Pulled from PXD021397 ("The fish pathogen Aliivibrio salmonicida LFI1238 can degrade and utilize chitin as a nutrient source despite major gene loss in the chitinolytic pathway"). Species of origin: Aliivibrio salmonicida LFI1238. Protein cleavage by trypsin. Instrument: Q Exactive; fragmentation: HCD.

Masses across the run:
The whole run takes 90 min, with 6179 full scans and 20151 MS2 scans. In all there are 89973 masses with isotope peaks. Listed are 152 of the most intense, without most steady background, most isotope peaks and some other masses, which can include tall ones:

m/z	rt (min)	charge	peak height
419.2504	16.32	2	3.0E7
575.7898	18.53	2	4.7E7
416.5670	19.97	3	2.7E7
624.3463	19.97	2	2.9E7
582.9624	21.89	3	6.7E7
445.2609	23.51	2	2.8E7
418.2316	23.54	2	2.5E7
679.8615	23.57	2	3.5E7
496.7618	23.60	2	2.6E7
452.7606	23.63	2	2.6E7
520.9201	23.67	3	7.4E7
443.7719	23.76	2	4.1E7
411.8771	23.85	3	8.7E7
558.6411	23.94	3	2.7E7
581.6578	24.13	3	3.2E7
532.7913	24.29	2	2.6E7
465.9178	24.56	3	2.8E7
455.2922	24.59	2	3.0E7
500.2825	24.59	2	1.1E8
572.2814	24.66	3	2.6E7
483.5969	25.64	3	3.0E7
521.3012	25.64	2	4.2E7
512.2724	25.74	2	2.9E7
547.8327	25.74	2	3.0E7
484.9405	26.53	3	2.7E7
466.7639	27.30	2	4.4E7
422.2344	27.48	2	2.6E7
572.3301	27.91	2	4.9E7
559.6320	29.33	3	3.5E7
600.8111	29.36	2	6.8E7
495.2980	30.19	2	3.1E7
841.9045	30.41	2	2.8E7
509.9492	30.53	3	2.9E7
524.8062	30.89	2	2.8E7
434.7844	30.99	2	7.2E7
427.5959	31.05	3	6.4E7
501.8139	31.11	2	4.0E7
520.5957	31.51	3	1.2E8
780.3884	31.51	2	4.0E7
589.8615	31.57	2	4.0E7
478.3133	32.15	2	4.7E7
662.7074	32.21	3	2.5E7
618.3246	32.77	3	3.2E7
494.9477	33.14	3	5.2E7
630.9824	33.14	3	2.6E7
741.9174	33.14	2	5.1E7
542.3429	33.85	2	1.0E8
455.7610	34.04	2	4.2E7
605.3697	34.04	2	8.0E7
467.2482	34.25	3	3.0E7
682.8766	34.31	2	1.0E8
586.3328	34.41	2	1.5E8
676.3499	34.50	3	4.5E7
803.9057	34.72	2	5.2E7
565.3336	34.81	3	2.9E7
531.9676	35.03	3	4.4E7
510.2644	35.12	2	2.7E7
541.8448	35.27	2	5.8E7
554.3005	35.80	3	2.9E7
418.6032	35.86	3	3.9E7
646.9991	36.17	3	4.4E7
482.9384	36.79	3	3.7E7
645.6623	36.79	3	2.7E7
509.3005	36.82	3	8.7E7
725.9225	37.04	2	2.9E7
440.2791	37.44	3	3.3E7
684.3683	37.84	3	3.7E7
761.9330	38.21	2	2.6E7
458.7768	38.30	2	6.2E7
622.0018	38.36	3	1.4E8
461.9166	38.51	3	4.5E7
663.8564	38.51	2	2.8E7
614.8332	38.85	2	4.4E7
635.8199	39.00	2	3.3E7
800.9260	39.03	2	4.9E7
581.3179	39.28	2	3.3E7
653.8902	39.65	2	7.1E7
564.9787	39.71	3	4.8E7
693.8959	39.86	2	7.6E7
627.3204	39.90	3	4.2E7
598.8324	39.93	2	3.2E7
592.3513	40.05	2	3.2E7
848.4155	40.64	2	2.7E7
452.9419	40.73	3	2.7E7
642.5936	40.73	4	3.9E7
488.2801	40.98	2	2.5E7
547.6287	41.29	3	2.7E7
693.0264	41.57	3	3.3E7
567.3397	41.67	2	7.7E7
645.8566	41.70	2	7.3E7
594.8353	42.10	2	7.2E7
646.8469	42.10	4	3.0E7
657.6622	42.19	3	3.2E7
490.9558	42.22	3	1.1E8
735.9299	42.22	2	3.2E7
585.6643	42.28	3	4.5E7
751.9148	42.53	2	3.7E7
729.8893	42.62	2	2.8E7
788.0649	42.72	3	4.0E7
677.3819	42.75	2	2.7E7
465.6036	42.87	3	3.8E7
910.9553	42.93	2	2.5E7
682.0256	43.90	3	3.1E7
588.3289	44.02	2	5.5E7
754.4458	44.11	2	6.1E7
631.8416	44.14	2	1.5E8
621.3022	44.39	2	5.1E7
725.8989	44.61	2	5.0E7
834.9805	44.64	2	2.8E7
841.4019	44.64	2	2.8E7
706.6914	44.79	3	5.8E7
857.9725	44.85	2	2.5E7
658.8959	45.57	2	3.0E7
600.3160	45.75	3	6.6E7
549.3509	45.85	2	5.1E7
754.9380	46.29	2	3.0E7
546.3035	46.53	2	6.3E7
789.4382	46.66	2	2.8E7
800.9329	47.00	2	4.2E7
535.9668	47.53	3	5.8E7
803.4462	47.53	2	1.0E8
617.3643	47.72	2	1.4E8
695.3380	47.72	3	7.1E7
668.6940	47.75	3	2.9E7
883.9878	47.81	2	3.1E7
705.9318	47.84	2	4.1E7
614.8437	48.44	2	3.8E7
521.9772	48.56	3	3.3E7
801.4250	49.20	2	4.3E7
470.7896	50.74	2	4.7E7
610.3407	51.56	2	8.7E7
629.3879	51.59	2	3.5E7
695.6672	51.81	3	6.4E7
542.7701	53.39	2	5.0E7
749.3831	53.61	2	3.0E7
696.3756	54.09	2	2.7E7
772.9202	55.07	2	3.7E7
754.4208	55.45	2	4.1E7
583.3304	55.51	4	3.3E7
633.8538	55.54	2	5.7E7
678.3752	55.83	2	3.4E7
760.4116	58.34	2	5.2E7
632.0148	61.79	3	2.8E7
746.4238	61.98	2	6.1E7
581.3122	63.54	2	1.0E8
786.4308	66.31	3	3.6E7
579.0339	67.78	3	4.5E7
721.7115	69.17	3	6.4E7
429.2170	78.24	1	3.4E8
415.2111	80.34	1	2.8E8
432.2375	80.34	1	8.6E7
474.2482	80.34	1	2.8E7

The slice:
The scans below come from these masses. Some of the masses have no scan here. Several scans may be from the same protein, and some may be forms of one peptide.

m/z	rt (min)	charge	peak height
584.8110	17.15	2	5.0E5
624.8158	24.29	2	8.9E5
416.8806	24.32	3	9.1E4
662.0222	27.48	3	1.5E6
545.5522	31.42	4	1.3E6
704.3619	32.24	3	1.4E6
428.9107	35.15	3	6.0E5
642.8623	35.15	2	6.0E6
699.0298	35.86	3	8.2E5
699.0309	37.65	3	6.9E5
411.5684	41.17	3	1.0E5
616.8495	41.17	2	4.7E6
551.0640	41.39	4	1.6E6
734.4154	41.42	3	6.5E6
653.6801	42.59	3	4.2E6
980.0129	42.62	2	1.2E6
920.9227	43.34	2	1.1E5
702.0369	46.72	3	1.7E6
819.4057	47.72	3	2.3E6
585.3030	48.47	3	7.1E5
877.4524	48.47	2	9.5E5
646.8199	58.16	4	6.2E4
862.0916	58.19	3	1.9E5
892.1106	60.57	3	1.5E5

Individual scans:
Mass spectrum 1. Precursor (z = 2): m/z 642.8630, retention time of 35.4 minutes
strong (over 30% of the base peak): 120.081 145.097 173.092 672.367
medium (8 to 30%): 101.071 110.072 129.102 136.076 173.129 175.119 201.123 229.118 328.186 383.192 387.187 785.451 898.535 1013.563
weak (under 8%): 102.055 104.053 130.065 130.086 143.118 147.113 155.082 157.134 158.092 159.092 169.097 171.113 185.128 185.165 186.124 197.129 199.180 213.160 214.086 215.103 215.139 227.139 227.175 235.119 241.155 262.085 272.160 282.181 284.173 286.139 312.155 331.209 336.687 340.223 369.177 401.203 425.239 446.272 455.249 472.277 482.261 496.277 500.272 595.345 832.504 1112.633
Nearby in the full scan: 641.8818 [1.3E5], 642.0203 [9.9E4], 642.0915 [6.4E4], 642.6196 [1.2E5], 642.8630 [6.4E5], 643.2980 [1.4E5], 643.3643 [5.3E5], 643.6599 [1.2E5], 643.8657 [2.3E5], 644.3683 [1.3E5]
Matches: {"TAVDLLPETVAR": 0.99}
From: 4-hydroxy-tetrahydrodipicolinate synthase (dapA, B6EJT2)
Fragment matches: Imm-E at 102.055, internal AV-CO at 143.118, a2 at 145.097, b2-H2O at 155.082, y1-NH3 at 158.092, internal AV at 171.113, b2 at 173.092, internal TV-CO at 173.129, y1 at 175.119, internal LL-CO at 199.180, internal TV at 201.123, internal VD at 215.103, internal LL at 227.175, internal DL at 229.118, b3 at 272.160, internal AVD at 286.139, internal VDL at 328.186, y6 2+ at 336.687, b4-H2O at 369.177, b4 at 387.187, internal ETVA at 401.203, y4 at 446.272, a5 at 472.277, b5-H2O at 482.261, b5 at 500.272, b6-H2O at 595.345, y6 at 672.367, y7 at 785.451, y8 at 898.535, y9 at 1013.563, y10 at 1112.633

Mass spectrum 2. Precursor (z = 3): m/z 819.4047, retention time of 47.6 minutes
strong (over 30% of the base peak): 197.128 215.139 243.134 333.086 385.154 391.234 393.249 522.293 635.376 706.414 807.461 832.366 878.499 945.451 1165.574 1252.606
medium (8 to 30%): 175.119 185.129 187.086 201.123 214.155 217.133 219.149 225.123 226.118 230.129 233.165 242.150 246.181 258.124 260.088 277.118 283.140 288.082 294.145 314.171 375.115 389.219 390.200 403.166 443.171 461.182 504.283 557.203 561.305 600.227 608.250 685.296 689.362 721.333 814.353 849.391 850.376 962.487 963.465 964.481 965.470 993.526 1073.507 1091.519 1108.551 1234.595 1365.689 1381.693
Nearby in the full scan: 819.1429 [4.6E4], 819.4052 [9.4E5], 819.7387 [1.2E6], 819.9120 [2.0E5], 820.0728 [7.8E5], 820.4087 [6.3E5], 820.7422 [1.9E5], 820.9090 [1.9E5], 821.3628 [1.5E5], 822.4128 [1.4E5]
Matches: {"ELC(cam)GDKFIQLSGDDATALEFVK": 0.99}
From: 4-hydroxy-tetrahydrodipicolinate synthase (dapA, B6EJT2)
Fragment matches: internal AL at 185.129, y3 2+ at 197.128, internal LS at 201.123, internal IQ-CO at 214.155, a2 at 215.139, b2-H2O at 225.123, internal IQ at 242.150, b2 at 243.134, y2 at 246.181, internal SGD at 260.088, internal EF at 277.118, internal GDD at 288.082, internal ALE at 314.171, internal C(cam)GD at 333.086, internal SGDD at 375.115, b3-H2O at 385.154, internal FIQ at 389.219, internal LEF at 390.200, y3 at 393.249, b3 at 403.166, internal C(cam)GDK at 461.182, y4-H2O at 504.283, y4 at 522.293, b5-H2O at 557.203, y5 at 635.376, b6-H2O at 685.296, y6 at 706.414, y7 at 807.461, b7-H2O at 832.366, b7 at 850.376, y8 at 878.499, b8-H2O at 945.451, b8 at 963.465, y9 at 993.526, b9-H2O at 1073.507, b9 at 1091.519, y10 at 1108.551, y11 at 1165.574, y12-H2O at 1234.595, y12 at 1252.606, y13 at 1365.689

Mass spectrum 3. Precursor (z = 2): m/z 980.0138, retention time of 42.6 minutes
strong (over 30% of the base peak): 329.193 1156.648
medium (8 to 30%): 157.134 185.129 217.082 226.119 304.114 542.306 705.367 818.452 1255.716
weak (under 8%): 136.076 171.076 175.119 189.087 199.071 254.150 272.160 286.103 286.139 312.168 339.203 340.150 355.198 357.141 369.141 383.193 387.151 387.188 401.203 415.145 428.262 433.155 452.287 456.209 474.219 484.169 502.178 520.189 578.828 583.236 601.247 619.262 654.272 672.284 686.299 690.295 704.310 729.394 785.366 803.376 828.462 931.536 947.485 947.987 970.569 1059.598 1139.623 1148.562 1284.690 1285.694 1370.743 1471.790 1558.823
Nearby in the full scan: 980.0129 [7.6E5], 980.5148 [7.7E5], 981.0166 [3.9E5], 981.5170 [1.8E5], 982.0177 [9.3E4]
Matches: {"AISESTDVPQILYNVPGR": 0.99}
From: 4-hydroxy-tetrahydrodipicolinate synthase (dapA, B6EJT2)
Fragment matches: Imm-Y at 136.076, a2 at 157.134, internal ST-H2O at 171.076, y1 at 175.119, b2 at 185.129, internal ST at 189.087, internal SE-H2O at 199.071, internal SE at 217.082, internal PQ at 226.119, b3-H2O at 254.150, b3 at 272.160, internal SES-H2O at 286.103, internal SES at 304.114, y3-NH3 at 312.168, y3 at 329.193, internal PQI at 339.203, b4-H2O at 383.193, b4 at 401.203, y4 at 428.262, internal ESTD at 433.155, internal PQIL at 452.287, y5 at 542.306, y10 2+ at 578.828, b7-H2O at 686.299, b7 at 704.310, y6 at 705.367, internal PQILYN at 729.394, b8-H2O at 785.366, b8 at 803.376, y7 at 818.452, y8 at 931.536, y9 at 1059.598, y10-NH3 at 1139.623, y10 at 1156.648, y11 at 1255.716, y12 at 1370.743, y13 at 1471.790, y14 at 1558.823

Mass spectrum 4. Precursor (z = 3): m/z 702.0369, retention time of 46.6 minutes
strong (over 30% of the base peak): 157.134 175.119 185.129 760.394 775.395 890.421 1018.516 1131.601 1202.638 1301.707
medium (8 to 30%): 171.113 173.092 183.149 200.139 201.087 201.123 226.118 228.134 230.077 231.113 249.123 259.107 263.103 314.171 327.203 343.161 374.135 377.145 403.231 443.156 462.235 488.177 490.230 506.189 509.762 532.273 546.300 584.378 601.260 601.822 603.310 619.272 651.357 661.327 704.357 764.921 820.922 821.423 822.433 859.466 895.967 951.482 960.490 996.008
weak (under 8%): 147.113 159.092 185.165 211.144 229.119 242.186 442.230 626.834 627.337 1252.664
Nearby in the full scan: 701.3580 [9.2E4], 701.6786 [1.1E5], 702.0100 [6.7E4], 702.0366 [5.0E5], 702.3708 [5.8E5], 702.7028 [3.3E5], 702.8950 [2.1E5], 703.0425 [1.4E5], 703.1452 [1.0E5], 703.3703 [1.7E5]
Matches: {"LAEFDNIVALKDATAELDR": 0.99}
From: 4-hydroxy-tetrahydrodipicolinate synthase (dapA, B6EJT2)
Fragment matches: a2 at 157.134, internal VA at 171.113, internal AT at 173.092, y1 at 175.119, b2 at 185.129, internal NI-CO at 200.139, internal AE at 201.087, internal LD-CO at 201.123, internal NI at 228.134, internal LD at 229.119, internal DN at 230.077, internal LK at 242.186, internal FD at 263.103, b3 at 314.171, internal NIV at 327.203, internal DNI at 343.161, internal FDN at 377.145, y3 at 403.231, internal DNIV at 442.230, internal FDNI at 490.230, internal EFDN at 506.189, y9 2+ at 509.762, y4 at 532.273, y11 2+ at 601.822, y5 at 603.310, y12 2+ at 651.357, y6 at 704.357, y14 2+ at 764.921, y7 at 775.395, y15 2+ at 822.433, y8 at 890.421, y16 2+ at 895.967, y17-H2O 2+ at 951.482, y17 2+ at 960.490, y18 2+ at 996.008, y9 at 1018.516, y10 at 1131.601, y11 at 1202.638, y12 at 1301.707

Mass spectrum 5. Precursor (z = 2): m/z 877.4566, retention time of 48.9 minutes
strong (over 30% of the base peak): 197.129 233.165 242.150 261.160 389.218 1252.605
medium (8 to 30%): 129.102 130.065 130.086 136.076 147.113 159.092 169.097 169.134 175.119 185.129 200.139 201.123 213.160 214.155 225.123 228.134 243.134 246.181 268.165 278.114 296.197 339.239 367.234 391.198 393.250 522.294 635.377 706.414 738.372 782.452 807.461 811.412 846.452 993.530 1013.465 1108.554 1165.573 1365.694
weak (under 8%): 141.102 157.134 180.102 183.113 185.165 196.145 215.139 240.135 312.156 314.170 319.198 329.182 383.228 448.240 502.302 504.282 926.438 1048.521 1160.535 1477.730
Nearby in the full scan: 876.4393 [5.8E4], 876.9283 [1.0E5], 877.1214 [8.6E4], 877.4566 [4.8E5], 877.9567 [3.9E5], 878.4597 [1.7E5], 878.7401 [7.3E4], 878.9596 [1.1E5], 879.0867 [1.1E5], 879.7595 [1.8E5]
Compared with scan 2, this peptide measures about 702.29 Da lighter. Shared peaks include scan 2's y5, y6, y7, y9, y10, y11, y12 and y13. Shifted by that mass: scan 2's b9 to 389.218 (b3 here).
Matches: {"FIQLSGDDATALEFVK": 0.99}
From: 4-hydroxy-tetrahydrodipicolinate synthase (dapA, B6EJT2)
Fragment matches: y1-H2O at 129.102, y1-NH3 at 130.086, y1 at 147.113, internal AL-CO at 157.134, internal LS-H2O at 183.113, internal AL at 185.129, internal LS at 201.123, internal IQ-CO at 214.155, internal LE-CO at 215.139, internal LE-H2O at 225.123, a2 at 233.165, internal IQ at 242.150, internal LE at 243.134, y2 at 246.181, b2 at 261.160, internal ALE at 314.170, internal QLS at 329.182, b3 at 389.218, y3 at 393.250, b4 at 502.302, y4-H2O at 504.282, y4 at 522.294, y5 at 635.377, y6 at 706.414, y14-H2O 2+ at 738.372, y7 at 807.461, y9 at 993.530, y10 at 1108.554, y11 at 1165.573, y12 at 1252.605, y13 at 1365.694

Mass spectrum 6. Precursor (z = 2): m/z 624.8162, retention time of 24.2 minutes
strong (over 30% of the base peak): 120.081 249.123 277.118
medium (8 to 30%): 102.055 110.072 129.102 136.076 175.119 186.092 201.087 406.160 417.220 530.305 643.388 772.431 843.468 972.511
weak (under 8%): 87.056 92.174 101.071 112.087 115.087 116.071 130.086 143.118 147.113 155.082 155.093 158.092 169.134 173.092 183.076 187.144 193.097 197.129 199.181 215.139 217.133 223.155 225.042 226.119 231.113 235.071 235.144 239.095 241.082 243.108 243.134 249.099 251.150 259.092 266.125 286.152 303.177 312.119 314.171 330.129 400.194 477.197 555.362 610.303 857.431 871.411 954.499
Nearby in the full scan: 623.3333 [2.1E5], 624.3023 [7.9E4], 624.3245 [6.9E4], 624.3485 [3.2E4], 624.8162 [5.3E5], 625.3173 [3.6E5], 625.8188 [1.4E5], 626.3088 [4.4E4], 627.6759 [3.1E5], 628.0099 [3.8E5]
Matches: {"FEEAEIINQR": 0.99}
From: 4-hydroxy-tetrahydrodipicolinate synthase (dapA, B6EJT2)
Fragment matches: Imm-N at 87.056, Imm-Q at 101.071, Imm-E at 102.055, Imm-R-NH3 at 112.087, Imm-F at 120.081, y1-NH3 at 158.092, internal EA-CO at 173.092, y1 at 175.119, internal EA-H2O at 183.076, internal EA at 201.087, internal EI-CO at 215.139, internal EE-H2O at 241.082, internal NQ at 243.108, internal EI at 243.134, a2 at 249.123, internal EE at 259.092, b2 at 277.118, y2-NH3 at 286.152, y2 at 303.177, internal EEA-H2O at 312.119, internal AEI at 314.171, internal EEA at 330.129, y3-NH3 at 400.194, b3 at 406.160, y3 at 417.220, b4 at 477.197, y4 at 530.305, y5 at 643.388, y6 at 772.431, y7 at 843.468, y8-H2O at 954.499, y8 at 972.511

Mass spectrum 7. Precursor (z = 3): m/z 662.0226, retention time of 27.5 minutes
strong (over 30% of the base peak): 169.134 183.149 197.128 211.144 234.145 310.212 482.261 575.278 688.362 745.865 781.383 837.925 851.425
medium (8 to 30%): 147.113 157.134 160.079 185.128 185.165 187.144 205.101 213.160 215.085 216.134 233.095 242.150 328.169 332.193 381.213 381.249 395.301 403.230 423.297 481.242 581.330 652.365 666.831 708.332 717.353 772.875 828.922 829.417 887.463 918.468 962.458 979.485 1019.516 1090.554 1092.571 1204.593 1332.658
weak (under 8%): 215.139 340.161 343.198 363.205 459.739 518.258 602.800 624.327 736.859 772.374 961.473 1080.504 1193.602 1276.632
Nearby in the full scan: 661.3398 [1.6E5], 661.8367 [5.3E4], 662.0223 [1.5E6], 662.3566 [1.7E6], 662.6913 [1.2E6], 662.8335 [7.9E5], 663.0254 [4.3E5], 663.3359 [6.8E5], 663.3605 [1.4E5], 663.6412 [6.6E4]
Matches: {"IPVIAGTGANATHEAVTFSK": 0.99}
From: 4-hydroxy-tetrahydrodipicolinate synthase (dapA, B6EJT2)
Fragment matches: y1 at 147.113, internal IA-CO at 157.134, internal PV-CO at 169.134, a2 at 183.149, internal IA at 185.128, internal VI-CO at 185.165, internal PV at 197.128, b2 at 211.144, internal VI at 213.160, y2-H2O at 216.134, y2 at 234.145, internal IAG at 242.150, b3 at 310.212, internal IAGT at 343.198, y3-H2O at 363.205, y3 at 381.213, internal PVIA at 381.249, a4 at 395.301, b4 at 423.297, y8 2+ at 459.739, y4 at 482.261, y5 at 581.330, y11 2+ at 602.800, y19 3+ at 624.327, y6 at 652.365, y13 2+ at 666.831, y14 2+ at 717.353, y15-H2O 2+ at 736.859, y15 2+ at 745.865, y16-H2O 2+ at 772.374, y16-NH3 2+ at 772.875, y16 2+ at 781.383, y17-H2O 2+ at 828.922, y17-NH3 2+ at 829.417, y17 2+ at 837.925, y18 2+ at 887.463, y8 at 918.468, y9 at 1019.516, y10 at 1090.554, y11 at 1204.593, y13 at 1332.658
Apparently also in the isolation window: MTIQYLGDAGQK [z=2] - b2 at 233.095, y3 at 332.193, y4 at 403.230, y5 at 518.258, y6 at 575.278, y7 at 688.362, y8 at 851.425, y9 at 979.485, y10 at 1092.571

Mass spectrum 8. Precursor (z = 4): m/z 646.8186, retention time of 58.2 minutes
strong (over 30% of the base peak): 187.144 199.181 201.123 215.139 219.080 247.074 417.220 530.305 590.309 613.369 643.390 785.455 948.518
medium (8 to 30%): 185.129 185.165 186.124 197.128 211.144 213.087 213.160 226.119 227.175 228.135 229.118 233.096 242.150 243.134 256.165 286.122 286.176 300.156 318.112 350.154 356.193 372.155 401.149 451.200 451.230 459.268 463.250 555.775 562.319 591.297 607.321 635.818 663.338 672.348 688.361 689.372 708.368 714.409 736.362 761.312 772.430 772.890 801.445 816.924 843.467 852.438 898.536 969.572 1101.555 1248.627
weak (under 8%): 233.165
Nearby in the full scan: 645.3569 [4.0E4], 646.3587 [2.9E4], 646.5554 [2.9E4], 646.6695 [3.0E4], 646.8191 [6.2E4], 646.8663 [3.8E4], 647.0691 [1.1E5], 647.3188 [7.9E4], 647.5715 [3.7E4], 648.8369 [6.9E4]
Against scan 6, this peptide measures about 1335.63 Da heavier. Recurring here: scan 6's y3, y4, y5, y6 and y7.
Matches: {"DMATMFALAAQGKFEEAEIINQR": 0.99}
From: 4-hydroxy-tetrahydrodipicolinate synthase (dapA, B6EJT2)
Fragment matches: a2 at 219.080, b2 at 247.074, internal ALA at 256.165, b3 at 318.112, internal MFA at 350.154, internal INQ at 356.193, b4-H2O at 401.149, y3 at 417.220, internal ATMF at 451.200, y4 at 530.305, y5 at 643.390, y12-H2O 2+ at 708.368, y6 at 772.430, y13-NH3 2+ at 772.890, y14 2+ at 816.924, y7 at 843.467, y15 2+ at 852.438, y9 at 1101.555, y10 at 1248.627

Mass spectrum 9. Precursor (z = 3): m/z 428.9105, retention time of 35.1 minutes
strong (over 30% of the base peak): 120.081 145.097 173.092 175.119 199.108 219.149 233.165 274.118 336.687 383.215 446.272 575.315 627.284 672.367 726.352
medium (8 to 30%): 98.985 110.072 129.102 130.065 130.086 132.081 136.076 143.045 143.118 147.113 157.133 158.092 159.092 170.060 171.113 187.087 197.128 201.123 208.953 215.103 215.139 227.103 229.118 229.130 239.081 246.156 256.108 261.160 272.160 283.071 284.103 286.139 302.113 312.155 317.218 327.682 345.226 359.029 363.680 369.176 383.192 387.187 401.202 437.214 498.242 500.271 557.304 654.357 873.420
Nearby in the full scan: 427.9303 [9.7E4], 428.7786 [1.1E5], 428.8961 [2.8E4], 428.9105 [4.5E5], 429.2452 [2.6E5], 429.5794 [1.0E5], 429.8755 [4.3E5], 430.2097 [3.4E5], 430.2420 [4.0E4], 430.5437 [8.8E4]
The same neutral mass as scan 1, in a different charge state and at about the same time. The peaks in common include that scan's b2, b3, b4, b5, y1, y4, y6 and y6 2+.
Matches: {"TAVDLLPETVAR": 0.99}
From: 4-hydroxy-tetrahydrodipicolinate synthase (dapA, B6EJT2)
Fragment matches: a2 at 145.097, y1-NH3 at 158.092, b2 at 173.092, y1 at 175.119, y2-NH3 at 229.130, y2 at 246.156, b3 at 272.160, internal AVD at 286.139, y6-H2O 2+ at 327.682, y6 2+ at 336.687, y3 at 345.226, b4-H2O at 369.176, b4 at 387.187, internal ETVA at 401.202, y4 at 446.272, b5 at 500.271, y5-H2O at 557.304, y5 at 575.315, y6-H2O at 654.357, y6 at 672.367
Apparently also in the isolation window: DWLFVEDHAR [z=3] - b2 at 302.113, y3 at 383.215, y4 at 498.242, y5 at 627.284, y6 at 726.352, y7 at 873.420

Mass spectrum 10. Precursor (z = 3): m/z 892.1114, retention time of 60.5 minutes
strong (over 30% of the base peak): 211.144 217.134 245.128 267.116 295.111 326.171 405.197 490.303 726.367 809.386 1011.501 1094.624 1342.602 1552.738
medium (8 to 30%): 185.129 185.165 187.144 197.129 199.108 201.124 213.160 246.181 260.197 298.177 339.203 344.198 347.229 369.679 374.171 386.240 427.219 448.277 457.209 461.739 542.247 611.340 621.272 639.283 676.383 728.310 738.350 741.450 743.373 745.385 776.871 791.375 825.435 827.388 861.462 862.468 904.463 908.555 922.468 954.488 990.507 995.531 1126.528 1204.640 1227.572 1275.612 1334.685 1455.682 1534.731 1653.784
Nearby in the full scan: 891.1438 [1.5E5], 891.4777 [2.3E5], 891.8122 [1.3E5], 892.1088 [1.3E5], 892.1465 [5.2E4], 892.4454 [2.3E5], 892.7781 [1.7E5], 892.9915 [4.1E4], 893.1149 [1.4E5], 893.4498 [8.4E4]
Matches: {"M(ox)FSGSIVALVTPLDTDGEVDYTSLK": 0.99}
From: 4-hydroxy-tetrahydrodipicolinate synthase (dapA, B6EJT2)
Fragment matches: internal AL at 185.129, internal IV-CO at 185.165, internal TP at 199.108, internal SI at 201.124, internal PL at 211.144, internal IV at 213.160, y2 at 260.197, a2 at 267.116, b2 at 295.111, internal VTP at 298.177, internal PLD at 326.171, y3 at 347.229, internal TPLD at 427.219, y4 at 448.277, internal PLDTD at 542.247, y5 at 611.340, b6-H2O at 621.272, b6 at 639.283, y6 at 726.367, b7 at 738.350, b8-CH4SO at 745.385, y14 2+ at 776.871, b8-H2O at 791.375, b8 at 809.386, y7 at 825.435, b9-H2O at 904.463, b9 at 922.468, y9 at 1011.501, y10 at 1126.528, y11 at 1227.572, y12 at 1342.602, y13 at 1455.682, y14-H2O at 1534.731, y14 at 1552.738, y15 at 1653.784
Apparently also in the isolation window: KSGLPLQLAGEPFETIENAWPFVK [z=3] - y2 at 246.181, b4 at 386.240, y4 at 490.303, y5 at 676.383, y7 at 861.462, b9 at 908.555, y8 at 990.507, b11 at 1094.624, y10 at 1204.640

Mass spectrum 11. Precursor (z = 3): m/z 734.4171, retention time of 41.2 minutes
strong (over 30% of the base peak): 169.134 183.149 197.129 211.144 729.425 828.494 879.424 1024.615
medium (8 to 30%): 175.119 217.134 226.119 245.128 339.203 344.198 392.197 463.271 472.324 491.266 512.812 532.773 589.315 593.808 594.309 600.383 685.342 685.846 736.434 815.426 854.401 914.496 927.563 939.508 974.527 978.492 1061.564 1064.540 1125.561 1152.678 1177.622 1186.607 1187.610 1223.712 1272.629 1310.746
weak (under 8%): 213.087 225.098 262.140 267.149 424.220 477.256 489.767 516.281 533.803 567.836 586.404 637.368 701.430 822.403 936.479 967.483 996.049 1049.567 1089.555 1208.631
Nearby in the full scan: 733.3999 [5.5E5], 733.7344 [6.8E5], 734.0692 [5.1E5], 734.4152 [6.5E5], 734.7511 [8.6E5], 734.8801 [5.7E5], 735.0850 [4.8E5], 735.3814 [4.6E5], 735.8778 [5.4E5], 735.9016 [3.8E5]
Matches: {"LPLTELSHSAQPVVEQALIR": 0.99}
From: 4-hydroxy-tetrahydrodipicolinate synthase (dapA, B6EJT2)
Fragment matches: y1 at 175.119, a2 at 183.149, b2 at 211.144, internal SH at 225.098, internal QP at 226.119, y4 at 472.324, b9 2+ at 489.767, y9 2+ at 512.812, b10-H2O 2+ at 516.281, y10-H2O 2+ at 567.836, b11 2+ at 589.315, y5 at 600.383, y6 at 729.425, y7 at 828.494, y8 at 927.563, y17 2+ at 939.508, y18 2+ at 996.049, y9 at 1024.615, b10 at 1049.567, y10 at 1152.678, b11 at 1177.622, y11 at 1223.712, y12 at 1310.746
Apparently also in the isolation window: VPFFVGSINM(ox)VDK [z=2] - b2 at 197.129, y2 at 262.140, b3 at 344.198, b4 at 491.266, y7 at 822.403, y8 at 879.424, y9 at 978.492, y10 at 1125.561, y11 at 1272.629

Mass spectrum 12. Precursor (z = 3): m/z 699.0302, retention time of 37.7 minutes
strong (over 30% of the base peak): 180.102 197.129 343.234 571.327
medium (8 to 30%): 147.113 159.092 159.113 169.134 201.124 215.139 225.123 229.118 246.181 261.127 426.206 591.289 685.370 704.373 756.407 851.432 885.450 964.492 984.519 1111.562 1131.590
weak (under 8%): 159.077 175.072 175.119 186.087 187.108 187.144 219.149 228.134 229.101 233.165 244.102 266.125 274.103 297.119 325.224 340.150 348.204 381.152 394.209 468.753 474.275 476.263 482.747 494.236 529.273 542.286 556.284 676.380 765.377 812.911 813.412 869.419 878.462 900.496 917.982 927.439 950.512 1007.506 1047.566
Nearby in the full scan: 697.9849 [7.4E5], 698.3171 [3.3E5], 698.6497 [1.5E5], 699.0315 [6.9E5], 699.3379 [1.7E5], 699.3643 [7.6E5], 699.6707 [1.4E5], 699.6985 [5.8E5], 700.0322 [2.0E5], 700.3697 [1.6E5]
Matches: {"LM(ox)PLHQDLFVEANPMPVK": 0.99}
From: 4-hydroxy-tetrahydrodipicolinate synthase (dapA, B6EJT2)
Fragment matches: y1 at 147.113, b2-CH4SO at 197.129, y2 at 246.181, b2 at 261.127, y3-H2O at 325.224, y3 at 343.234, internal PLH at 348.204, internal HQD at 381.152, b7 2+ at 426.206, y4 at 474.275, internal PLHQ at 476.263, b8 2+ at 482.747, internal LHQD at 494.236, b9 2+ at 556.284, y5 at 571.327, internal PLHQD at 591.289, y6 at 685.370, internal PLHQDL at 704.373, y7 at 756.407, y14 2+ at 812.911, y14 2+ iso1 at 813.412, y8 at 885.450, b8-CH4SO at 900.496, y16 2+ at 917.982, b8 at 964.492, y9 at 984.519, b9-CH4SO at 1047.566, b9 at 1111.562, y10 at 1131.590

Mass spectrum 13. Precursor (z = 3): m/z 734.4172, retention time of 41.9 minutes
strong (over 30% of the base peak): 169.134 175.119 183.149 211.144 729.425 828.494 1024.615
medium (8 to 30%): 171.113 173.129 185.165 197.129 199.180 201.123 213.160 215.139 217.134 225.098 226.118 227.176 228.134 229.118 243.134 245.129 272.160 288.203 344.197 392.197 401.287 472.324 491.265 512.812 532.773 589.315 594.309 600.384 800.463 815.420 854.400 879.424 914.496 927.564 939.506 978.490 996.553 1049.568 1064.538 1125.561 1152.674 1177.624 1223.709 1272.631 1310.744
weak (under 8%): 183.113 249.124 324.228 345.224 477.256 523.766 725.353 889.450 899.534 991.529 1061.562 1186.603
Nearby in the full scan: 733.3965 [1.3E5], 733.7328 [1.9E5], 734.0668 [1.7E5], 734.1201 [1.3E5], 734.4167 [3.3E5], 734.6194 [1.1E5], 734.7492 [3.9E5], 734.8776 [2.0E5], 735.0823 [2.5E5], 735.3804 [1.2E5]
The same precursor as scan 11. Recurring here: scan 11's y7, y8, y9, y9 2+, y10, y11, y12 and y17 2+.
Matches: {"LPLTELSHSAQPVVEQALIR": 0.99}
From: 4-hydroxy-tetrahydrodipicolinate synthase (dapA, B6EJT2)
Fragment matches: internal PV-CO at 169.134, internal LS-CO at 173.129, y1 at 175.119, internal LS-H2O at 183.113, a2 at 183.149, internal PV at 197.129, internal LI-CO at 199.180, internal LS at 201.123, b2 at 211.144, internal LT at 215.139, internal SH at 225.098, internal QP at 226.118, internal LI at 227.176, internal VE at 229.118, internal EL at 243.134, y2 at 288.203, b3 at 324.228, y3 at 401.287, y4 at 472.324, y9 2+ at 512.812, b11 2+ at 589.315, y5 at 600.384, y6 at 729.425, y7 at 828.494, y8 at 927.564, y17 2+ at 939.506, y9 at 1024.615, b10 at 1049.568, y10 at 1152.674, b11 at 1177.624, y11 at 1223.709, y12 at 1310.744

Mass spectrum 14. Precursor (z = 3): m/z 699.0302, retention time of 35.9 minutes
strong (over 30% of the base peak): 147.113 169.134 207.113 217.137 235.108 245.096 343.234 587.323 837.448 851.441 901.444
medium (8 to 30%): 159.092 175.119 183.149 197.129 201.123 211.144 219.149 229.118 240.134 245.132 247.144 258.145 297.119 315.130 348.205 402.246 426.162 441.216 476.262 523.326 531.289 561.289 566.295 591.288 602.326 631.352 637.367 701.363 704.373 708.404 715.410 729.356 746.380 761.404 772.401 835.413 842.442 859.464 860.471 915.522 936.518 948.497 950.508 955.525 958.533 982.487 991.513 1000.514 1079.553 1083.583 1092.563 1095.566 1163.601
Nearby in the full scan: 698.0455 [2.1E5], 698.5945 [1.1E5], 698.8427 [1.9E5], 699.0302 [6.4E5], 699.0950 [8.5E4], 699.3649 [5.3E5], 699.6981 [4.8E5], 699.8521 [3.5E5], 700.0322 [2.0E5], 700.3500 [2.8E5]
Matches: {"LMPLHQDLFVEANPM(ox)PVK": 0.99}
From: 4-hydroxy-tetrahydrodipicolinate synthase (dapA, B6EJT2)
Fragment matches: y1 at 147.113, a2 at 217.137, b2 at 245.132, internal EAN-H2O at 297.119, internal EAN at 315.130, y3 at 343.234, internal PLH at 348.205, internal PM(ox)PV at 441.216, internal PLHQ at 476.262, y5-CH4SO at 523.326, y5 at 587.323, internal PLHQD at 591.288, y6-CH4SO at 637.367, y6 at 701.363, internal PLHQDL at 704.373, y7-CH4SO at 708.404, y7 at 772.401, b7 at 835.413, y8-CH4SO at 837.448, y8 at 901.444, y9-CH4SO at 936.518, b8 at 948.497, y9 at 1000.514, y10-CH4SO at 1083.583, b9 at 1095.566
Apparently also in the isolation window: AYATMVSLGIEDK [z=2] - b2 at 235.108, y5 at 561.289, y7 at 761.404, y8 at 860.471, y9 at 991.513, y10 at 1092.563, y11 at 1163.601

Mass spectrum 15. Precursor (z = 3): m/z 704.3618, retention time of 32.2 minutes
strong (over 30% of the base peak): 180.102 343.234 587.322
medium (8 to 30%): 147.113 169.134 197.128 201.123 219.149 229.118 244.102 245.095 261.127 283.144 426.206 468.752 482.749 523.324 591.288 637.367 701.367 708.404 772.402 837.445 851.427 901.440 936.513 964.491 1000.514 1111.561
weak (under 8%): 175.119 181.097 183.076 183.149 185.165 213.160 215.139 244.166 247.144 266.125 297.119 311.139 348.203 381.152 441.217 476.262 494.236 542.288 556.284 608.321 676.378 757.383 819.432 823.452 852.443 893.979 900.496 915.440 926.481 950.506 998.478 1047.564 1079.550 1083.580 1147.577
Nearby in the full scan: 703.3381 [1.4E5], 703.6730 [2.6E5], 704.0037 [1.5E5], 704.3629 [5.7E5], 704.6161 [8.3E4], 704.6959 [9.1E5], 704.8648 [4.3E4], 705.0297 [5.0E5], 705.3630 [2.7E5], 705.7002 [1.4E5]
Relative to scan 12, the neutral mass is about 15.99 Da heavier. Recurring here: that scan's b2, b7 2+, b8, b8 2+, b9, b9 2+, y1 and y3. Shifted by that mass: that scan's y5 to 587.322, y6 to 701.367, y7 to 772.402, y8 to 901.440, y9 to 1000.514.
Matches: {"LM(ox)PLHQDLFVEANPM(ox)PVK": 0.99}
From: 4-hydroxy-tetrahydrodipicolinate synthase (dapA, B6EJT2)
Fragment matches: y1 at 147.113, b2-CH4SO at 197.128, b2 at 261.127, y3 at 343.234, internal PLH at 348.203, internal HQD at 381.152, b7 2+ at 426.206, internal PM(ox)PV at 441.217, internal PLHQ at 476.262, b8 2+ at 482.749, internal LHQD at 494.236, y5-CH4SO at 523.324, b9 2+ at 556.284, y5 at 587.322, internal PLHQD at 591.288, b5 at 608.321, y6-CH4SO at 637.367, y6 at 701.367, y7-CH4SO at 708.404, y7 at 772.402, y8-CH4SO at 837.445, b8-CH4SO at 900.496, y8 at 901.440, y9-CH4SO at 936.513, b8 at 964.491, y9 at 1000.514, b9-CH4SO at 1047.564, y10-CH4SO at 1083.580, b9 at 1111.561, y10 at 1147.577

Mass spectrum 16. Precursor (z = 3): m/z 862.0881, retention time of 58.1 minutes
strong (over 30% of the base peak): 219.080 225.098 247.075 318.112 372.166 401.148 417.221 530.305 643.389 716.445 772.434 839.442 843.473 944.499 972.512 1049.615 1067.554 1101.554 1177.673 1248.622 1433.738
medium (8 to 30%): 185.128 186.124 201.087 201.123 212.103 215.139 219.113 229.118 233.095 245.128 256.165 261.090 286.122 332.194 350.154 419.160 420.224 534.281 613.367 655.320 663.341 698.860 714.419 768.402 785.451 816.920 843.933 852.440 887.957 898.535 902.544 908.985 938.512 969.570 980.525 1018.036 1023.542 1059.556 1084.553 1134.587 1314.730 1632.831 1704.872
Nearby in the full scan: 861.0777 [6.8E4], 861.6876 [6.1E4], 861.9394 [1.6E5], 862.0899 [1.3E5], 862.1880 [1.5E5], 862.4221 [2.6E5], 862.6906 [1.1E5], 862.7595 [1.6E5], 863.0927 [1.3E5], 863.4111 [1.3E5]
The same neutral mass as scan 8, at another charge and at about the same time. Recurring here: that scan's y4, y5, y6, y7, y9, y10, y14 2+ and y15 2+.
Matches: {"DMATMFALAAQGKFEEAEIINQR": 0.99}
From: 4-hydroxy-tetrahydrodipicolinate synthase (dapA, B6EJT2)
Fragment matches: internal AL at 185.128, internal GK at 186.124, internal EA at 201.087, a2 at 219.080, internal FA at 219.113, internal TM at 233.095, b2 at 247.075, internal ALA at 256.165, b3 at 318.112, internal FAL at 332.194, internal MFA at 350.154, b4-H2O at 401.148, y3 at 417.221, b4 at 419.160, y4 at 530.305, y5 at 643.389, y6 at 772.434, y14 2+ at 816.920, y7 at 843.473, y15-NH3 2+ at 843.933, y15 2+ at 852.440, y16 2+ at 908.985, y17 2+ at 944.499, y8 at 972.512, y18 2+ at 1018.036, y9 at 1101.554, y10 at 1248.622, y12 at 1433.738, y14 at 1632.831

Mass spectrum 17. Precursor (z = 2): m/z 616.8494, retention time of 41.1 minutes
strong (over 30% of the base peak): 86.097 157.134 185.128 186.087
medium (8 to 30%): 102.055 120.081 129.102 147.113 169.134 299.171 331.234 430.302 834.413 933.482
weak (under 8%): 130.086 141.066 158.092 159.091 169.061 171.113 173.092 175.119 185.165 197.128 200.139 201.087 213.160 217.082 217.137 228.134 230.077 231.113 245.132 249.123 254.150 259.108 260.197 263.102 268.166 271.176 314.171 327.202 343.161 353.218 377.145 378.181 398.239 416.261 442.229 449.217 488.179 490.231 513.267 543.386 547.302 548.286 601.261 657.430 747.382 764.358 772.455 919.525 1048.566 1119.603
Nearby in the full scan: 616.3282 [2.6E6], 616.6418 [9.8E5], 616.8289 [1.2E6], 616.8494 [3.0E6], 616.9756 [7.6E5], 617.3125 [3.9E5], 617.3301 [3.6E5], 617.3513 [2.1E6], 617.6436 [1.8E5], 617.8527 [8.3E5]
Against scan 4, this peptide measures about 871.40 Da lighter. Recurring here: scan 4's b2 and b3. Moved by the same mass: scan 4's y9 to 147.113 (y1 here), y10 to 260.197 (y2 here), y11 to 331.234 (y3 here), y12 to 430.302 (y4 here).
Matches: {"LAEFDNIVALK": 0.99}
From: 4-hydroxy-tetrahydrodipicolinate synthase (dapA, B6EJT2)
Fragment matches: Imm-L/I at 86.097, Imm-E at 102.055, Imm-F at 120.081, y1-H2O at 129.102, y1-NH3 at 130.086, y1 at 147.113, a2 at 157.134, internal VA at 171.113, internal AE-CO at 173.092, b2 at 185.128, internal IV-CO at 185.165, internal NI-CO at 200.139, internal AE at 201.087, internal IV at 213.160, internal NI at 228.134, internal DN at 230.077, y2 at 260.197, internal FD at 263.102, b3 at 314.171, internal NIV at 327.202, y3 at 331.234, internal DNI at 343.161, internal FDN at 377.145, internal NIVA at 398.239, y4 at 430.302, internal DNIV at 442.229, internal FDNI at 490.231, y5 at 543.386, y6 at 657.430, y7 at 772.455, y8 at 919.525, y9 at 1048.566, y10 at 1119.603
Apparently also in the isolation window: LMVEC(cam)AIPVATDVAC(cam)AK [z=3] - b2 at 245.132, y3 at 378.181, y4 at 449.217, y5 at 548.286, y7 at 764.358

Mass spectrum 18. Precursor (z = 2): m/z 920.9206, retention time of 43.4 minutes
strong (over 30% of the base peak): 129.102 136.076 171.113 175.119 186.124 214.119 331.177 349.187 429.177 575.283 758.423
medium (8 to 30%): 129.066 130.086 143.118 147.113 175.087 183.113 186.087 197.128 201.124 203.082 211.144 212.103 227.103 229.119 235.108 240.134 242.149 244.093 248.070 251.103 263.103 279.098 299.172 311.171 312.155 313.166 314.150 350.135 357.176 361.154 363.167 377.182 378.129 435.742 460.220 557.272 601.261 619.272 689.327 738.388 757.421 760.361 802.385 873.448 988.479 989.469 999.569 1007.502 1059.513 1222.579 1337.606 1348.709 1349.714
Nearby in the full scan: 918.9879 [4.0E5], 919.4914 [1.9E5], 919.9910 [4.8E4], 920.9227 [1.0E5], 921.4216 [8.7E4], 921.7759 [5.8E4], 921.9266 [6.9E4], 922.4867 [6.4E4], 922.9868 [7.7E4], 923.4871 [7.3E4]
Matches: no reliable match

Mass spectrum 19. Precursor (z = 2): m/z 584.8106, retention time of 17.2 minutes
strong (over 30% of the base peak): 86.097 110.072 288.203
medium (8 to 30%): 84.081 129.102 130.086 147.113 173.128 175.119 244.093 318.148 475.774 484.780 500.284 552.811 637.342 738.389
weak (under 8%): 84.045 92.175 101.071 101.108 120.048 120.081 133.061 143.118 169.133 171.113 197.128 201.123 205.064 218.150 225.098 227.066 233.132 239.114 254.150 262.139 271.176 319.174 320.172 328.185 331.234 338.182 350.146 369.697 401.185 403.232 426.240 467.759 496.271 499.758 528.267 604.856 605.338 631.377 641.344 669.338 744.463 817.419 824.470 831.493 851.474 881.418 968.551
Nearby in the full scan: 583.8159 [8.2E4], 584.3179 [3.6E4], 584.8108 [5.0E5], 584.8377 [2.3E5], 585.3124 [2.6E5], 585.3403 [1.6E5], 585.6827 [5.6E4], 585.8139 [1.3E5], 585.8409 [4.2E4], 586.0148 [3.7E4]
Matches: {"LGM(ox)ITHPDIR": 0.99}
From: 4-hydroxy-tetrahydrodipicolinate synthase (dapA, B6EJT2)
Fragment matches: Imm-L/I at 86.097, Imm-H at 110.072, a2 at 143.118, b2 at 171.113, y1 at 175.119, internal GM(ox) at 205.064, internal TH at 239.114, b3-CH4SO at 254.150, y2-NH3 at 271.176, y2 at 288.203, b3 at 318.148, y5 2+ at 319.174, internal HPD at 350.146, y6 2+ at 369.697, y3 at 403.232, y7 2+ at 426.240, y8-CH4SO 2+ at 467.759, y9-CH4SO 2+ at 496.271, y8 2+ at 499.758, y4 at 500.284, y9 2+ at 528.267, p-CH4SO 2+ at 552.811, b6-CH4SO at 605.338, y5 at 637.342, a6 at 641.344, b6 at 669.338, y6 at 738.389, b8-CH4SO at 817.419, y7 at 851.474, b8 at 881.418
Apparently also in the isolation window: TVHSLTQALAK [z=2] - y1 at 147.113, b2 at 201.123, y2 at 218.150, y3 at 331.234, b3 at 338.182, y6 at 631.377, y7 at 744.463, y8 at 831.493, y9 at 968.551

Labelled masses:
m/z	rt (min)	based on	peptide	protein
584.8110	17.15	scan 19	LGM(ox)ITHPDIR	dapA
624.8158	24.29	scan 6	FEEAEIINQR	dapA
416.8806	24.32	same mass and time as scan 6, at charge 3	FEEAEIINQR	dapA
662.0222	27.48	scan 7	IPVIAGTGANATHEAVTFSK	dapA
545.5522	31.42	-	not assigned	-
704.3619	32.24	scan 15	LM(ox)PLHQDLFVEANPM(ox)PVK	dapA
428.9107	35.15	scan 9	TAVDLLPETVAR	dapA
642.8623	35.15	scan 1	TAVDLLPETVAR	dapA
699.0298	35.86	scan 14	LMPLHQDLFVEANPM(ox)PVK	dapA
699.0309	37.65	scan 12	LM(ox)PLHQDLFVEANPMPVK	dapA
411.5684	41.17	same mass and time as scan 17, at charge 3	LAEFDNIVALK	dapA
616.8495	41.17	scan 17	LAEFDNIVALK	dapA
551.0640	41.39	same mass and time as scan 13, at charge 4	LPLTELSHSAQPVVEQALIR	dapA
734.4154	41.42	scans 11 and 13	LPLTELSHSAQPVVEQALIR	dapA
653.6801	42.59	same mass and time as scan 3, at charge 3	AISESTDVPQILYNVPGR	dapA
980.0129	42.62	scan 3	AISESTDVPQILYNVPGR	dapA
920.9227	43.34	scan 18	not assigned	-
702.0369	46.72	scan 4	LAEFDNIVALKDATAELDR	dapA
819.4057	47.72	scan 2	ELC(cam)GDKFIQLSGDDATALEFVK	dapA
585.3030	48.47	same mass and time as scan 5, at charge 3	FIQLSGDDATALEFVK	dapA
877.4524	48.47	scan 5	FIQLSGDDATALEFVK	dapA
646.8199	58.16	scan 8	DMATMFALAAQGKFEEAEIINQR	dapA
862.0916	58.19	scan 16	DMATMFALAAQGKFEEAEIINQR	dapA
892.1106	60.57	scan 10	M(ox)FSGSIVALVTPLDTDGEVDYTSLK	dapA

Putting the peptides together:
- Scans 1, 2, 3, 4, 5, 6, 7, 8, 9, 10, 11, 12, 13, 14, 15, 16, 17 and 19: 13 peptides of 4-hydroxy-tetrahydrodipicolinate synthase (dapA, B6EJT2). These scans cover residues 1-25, 71-90, 121-169, 175-196, 213-253 and 259-288 of its 293 residues.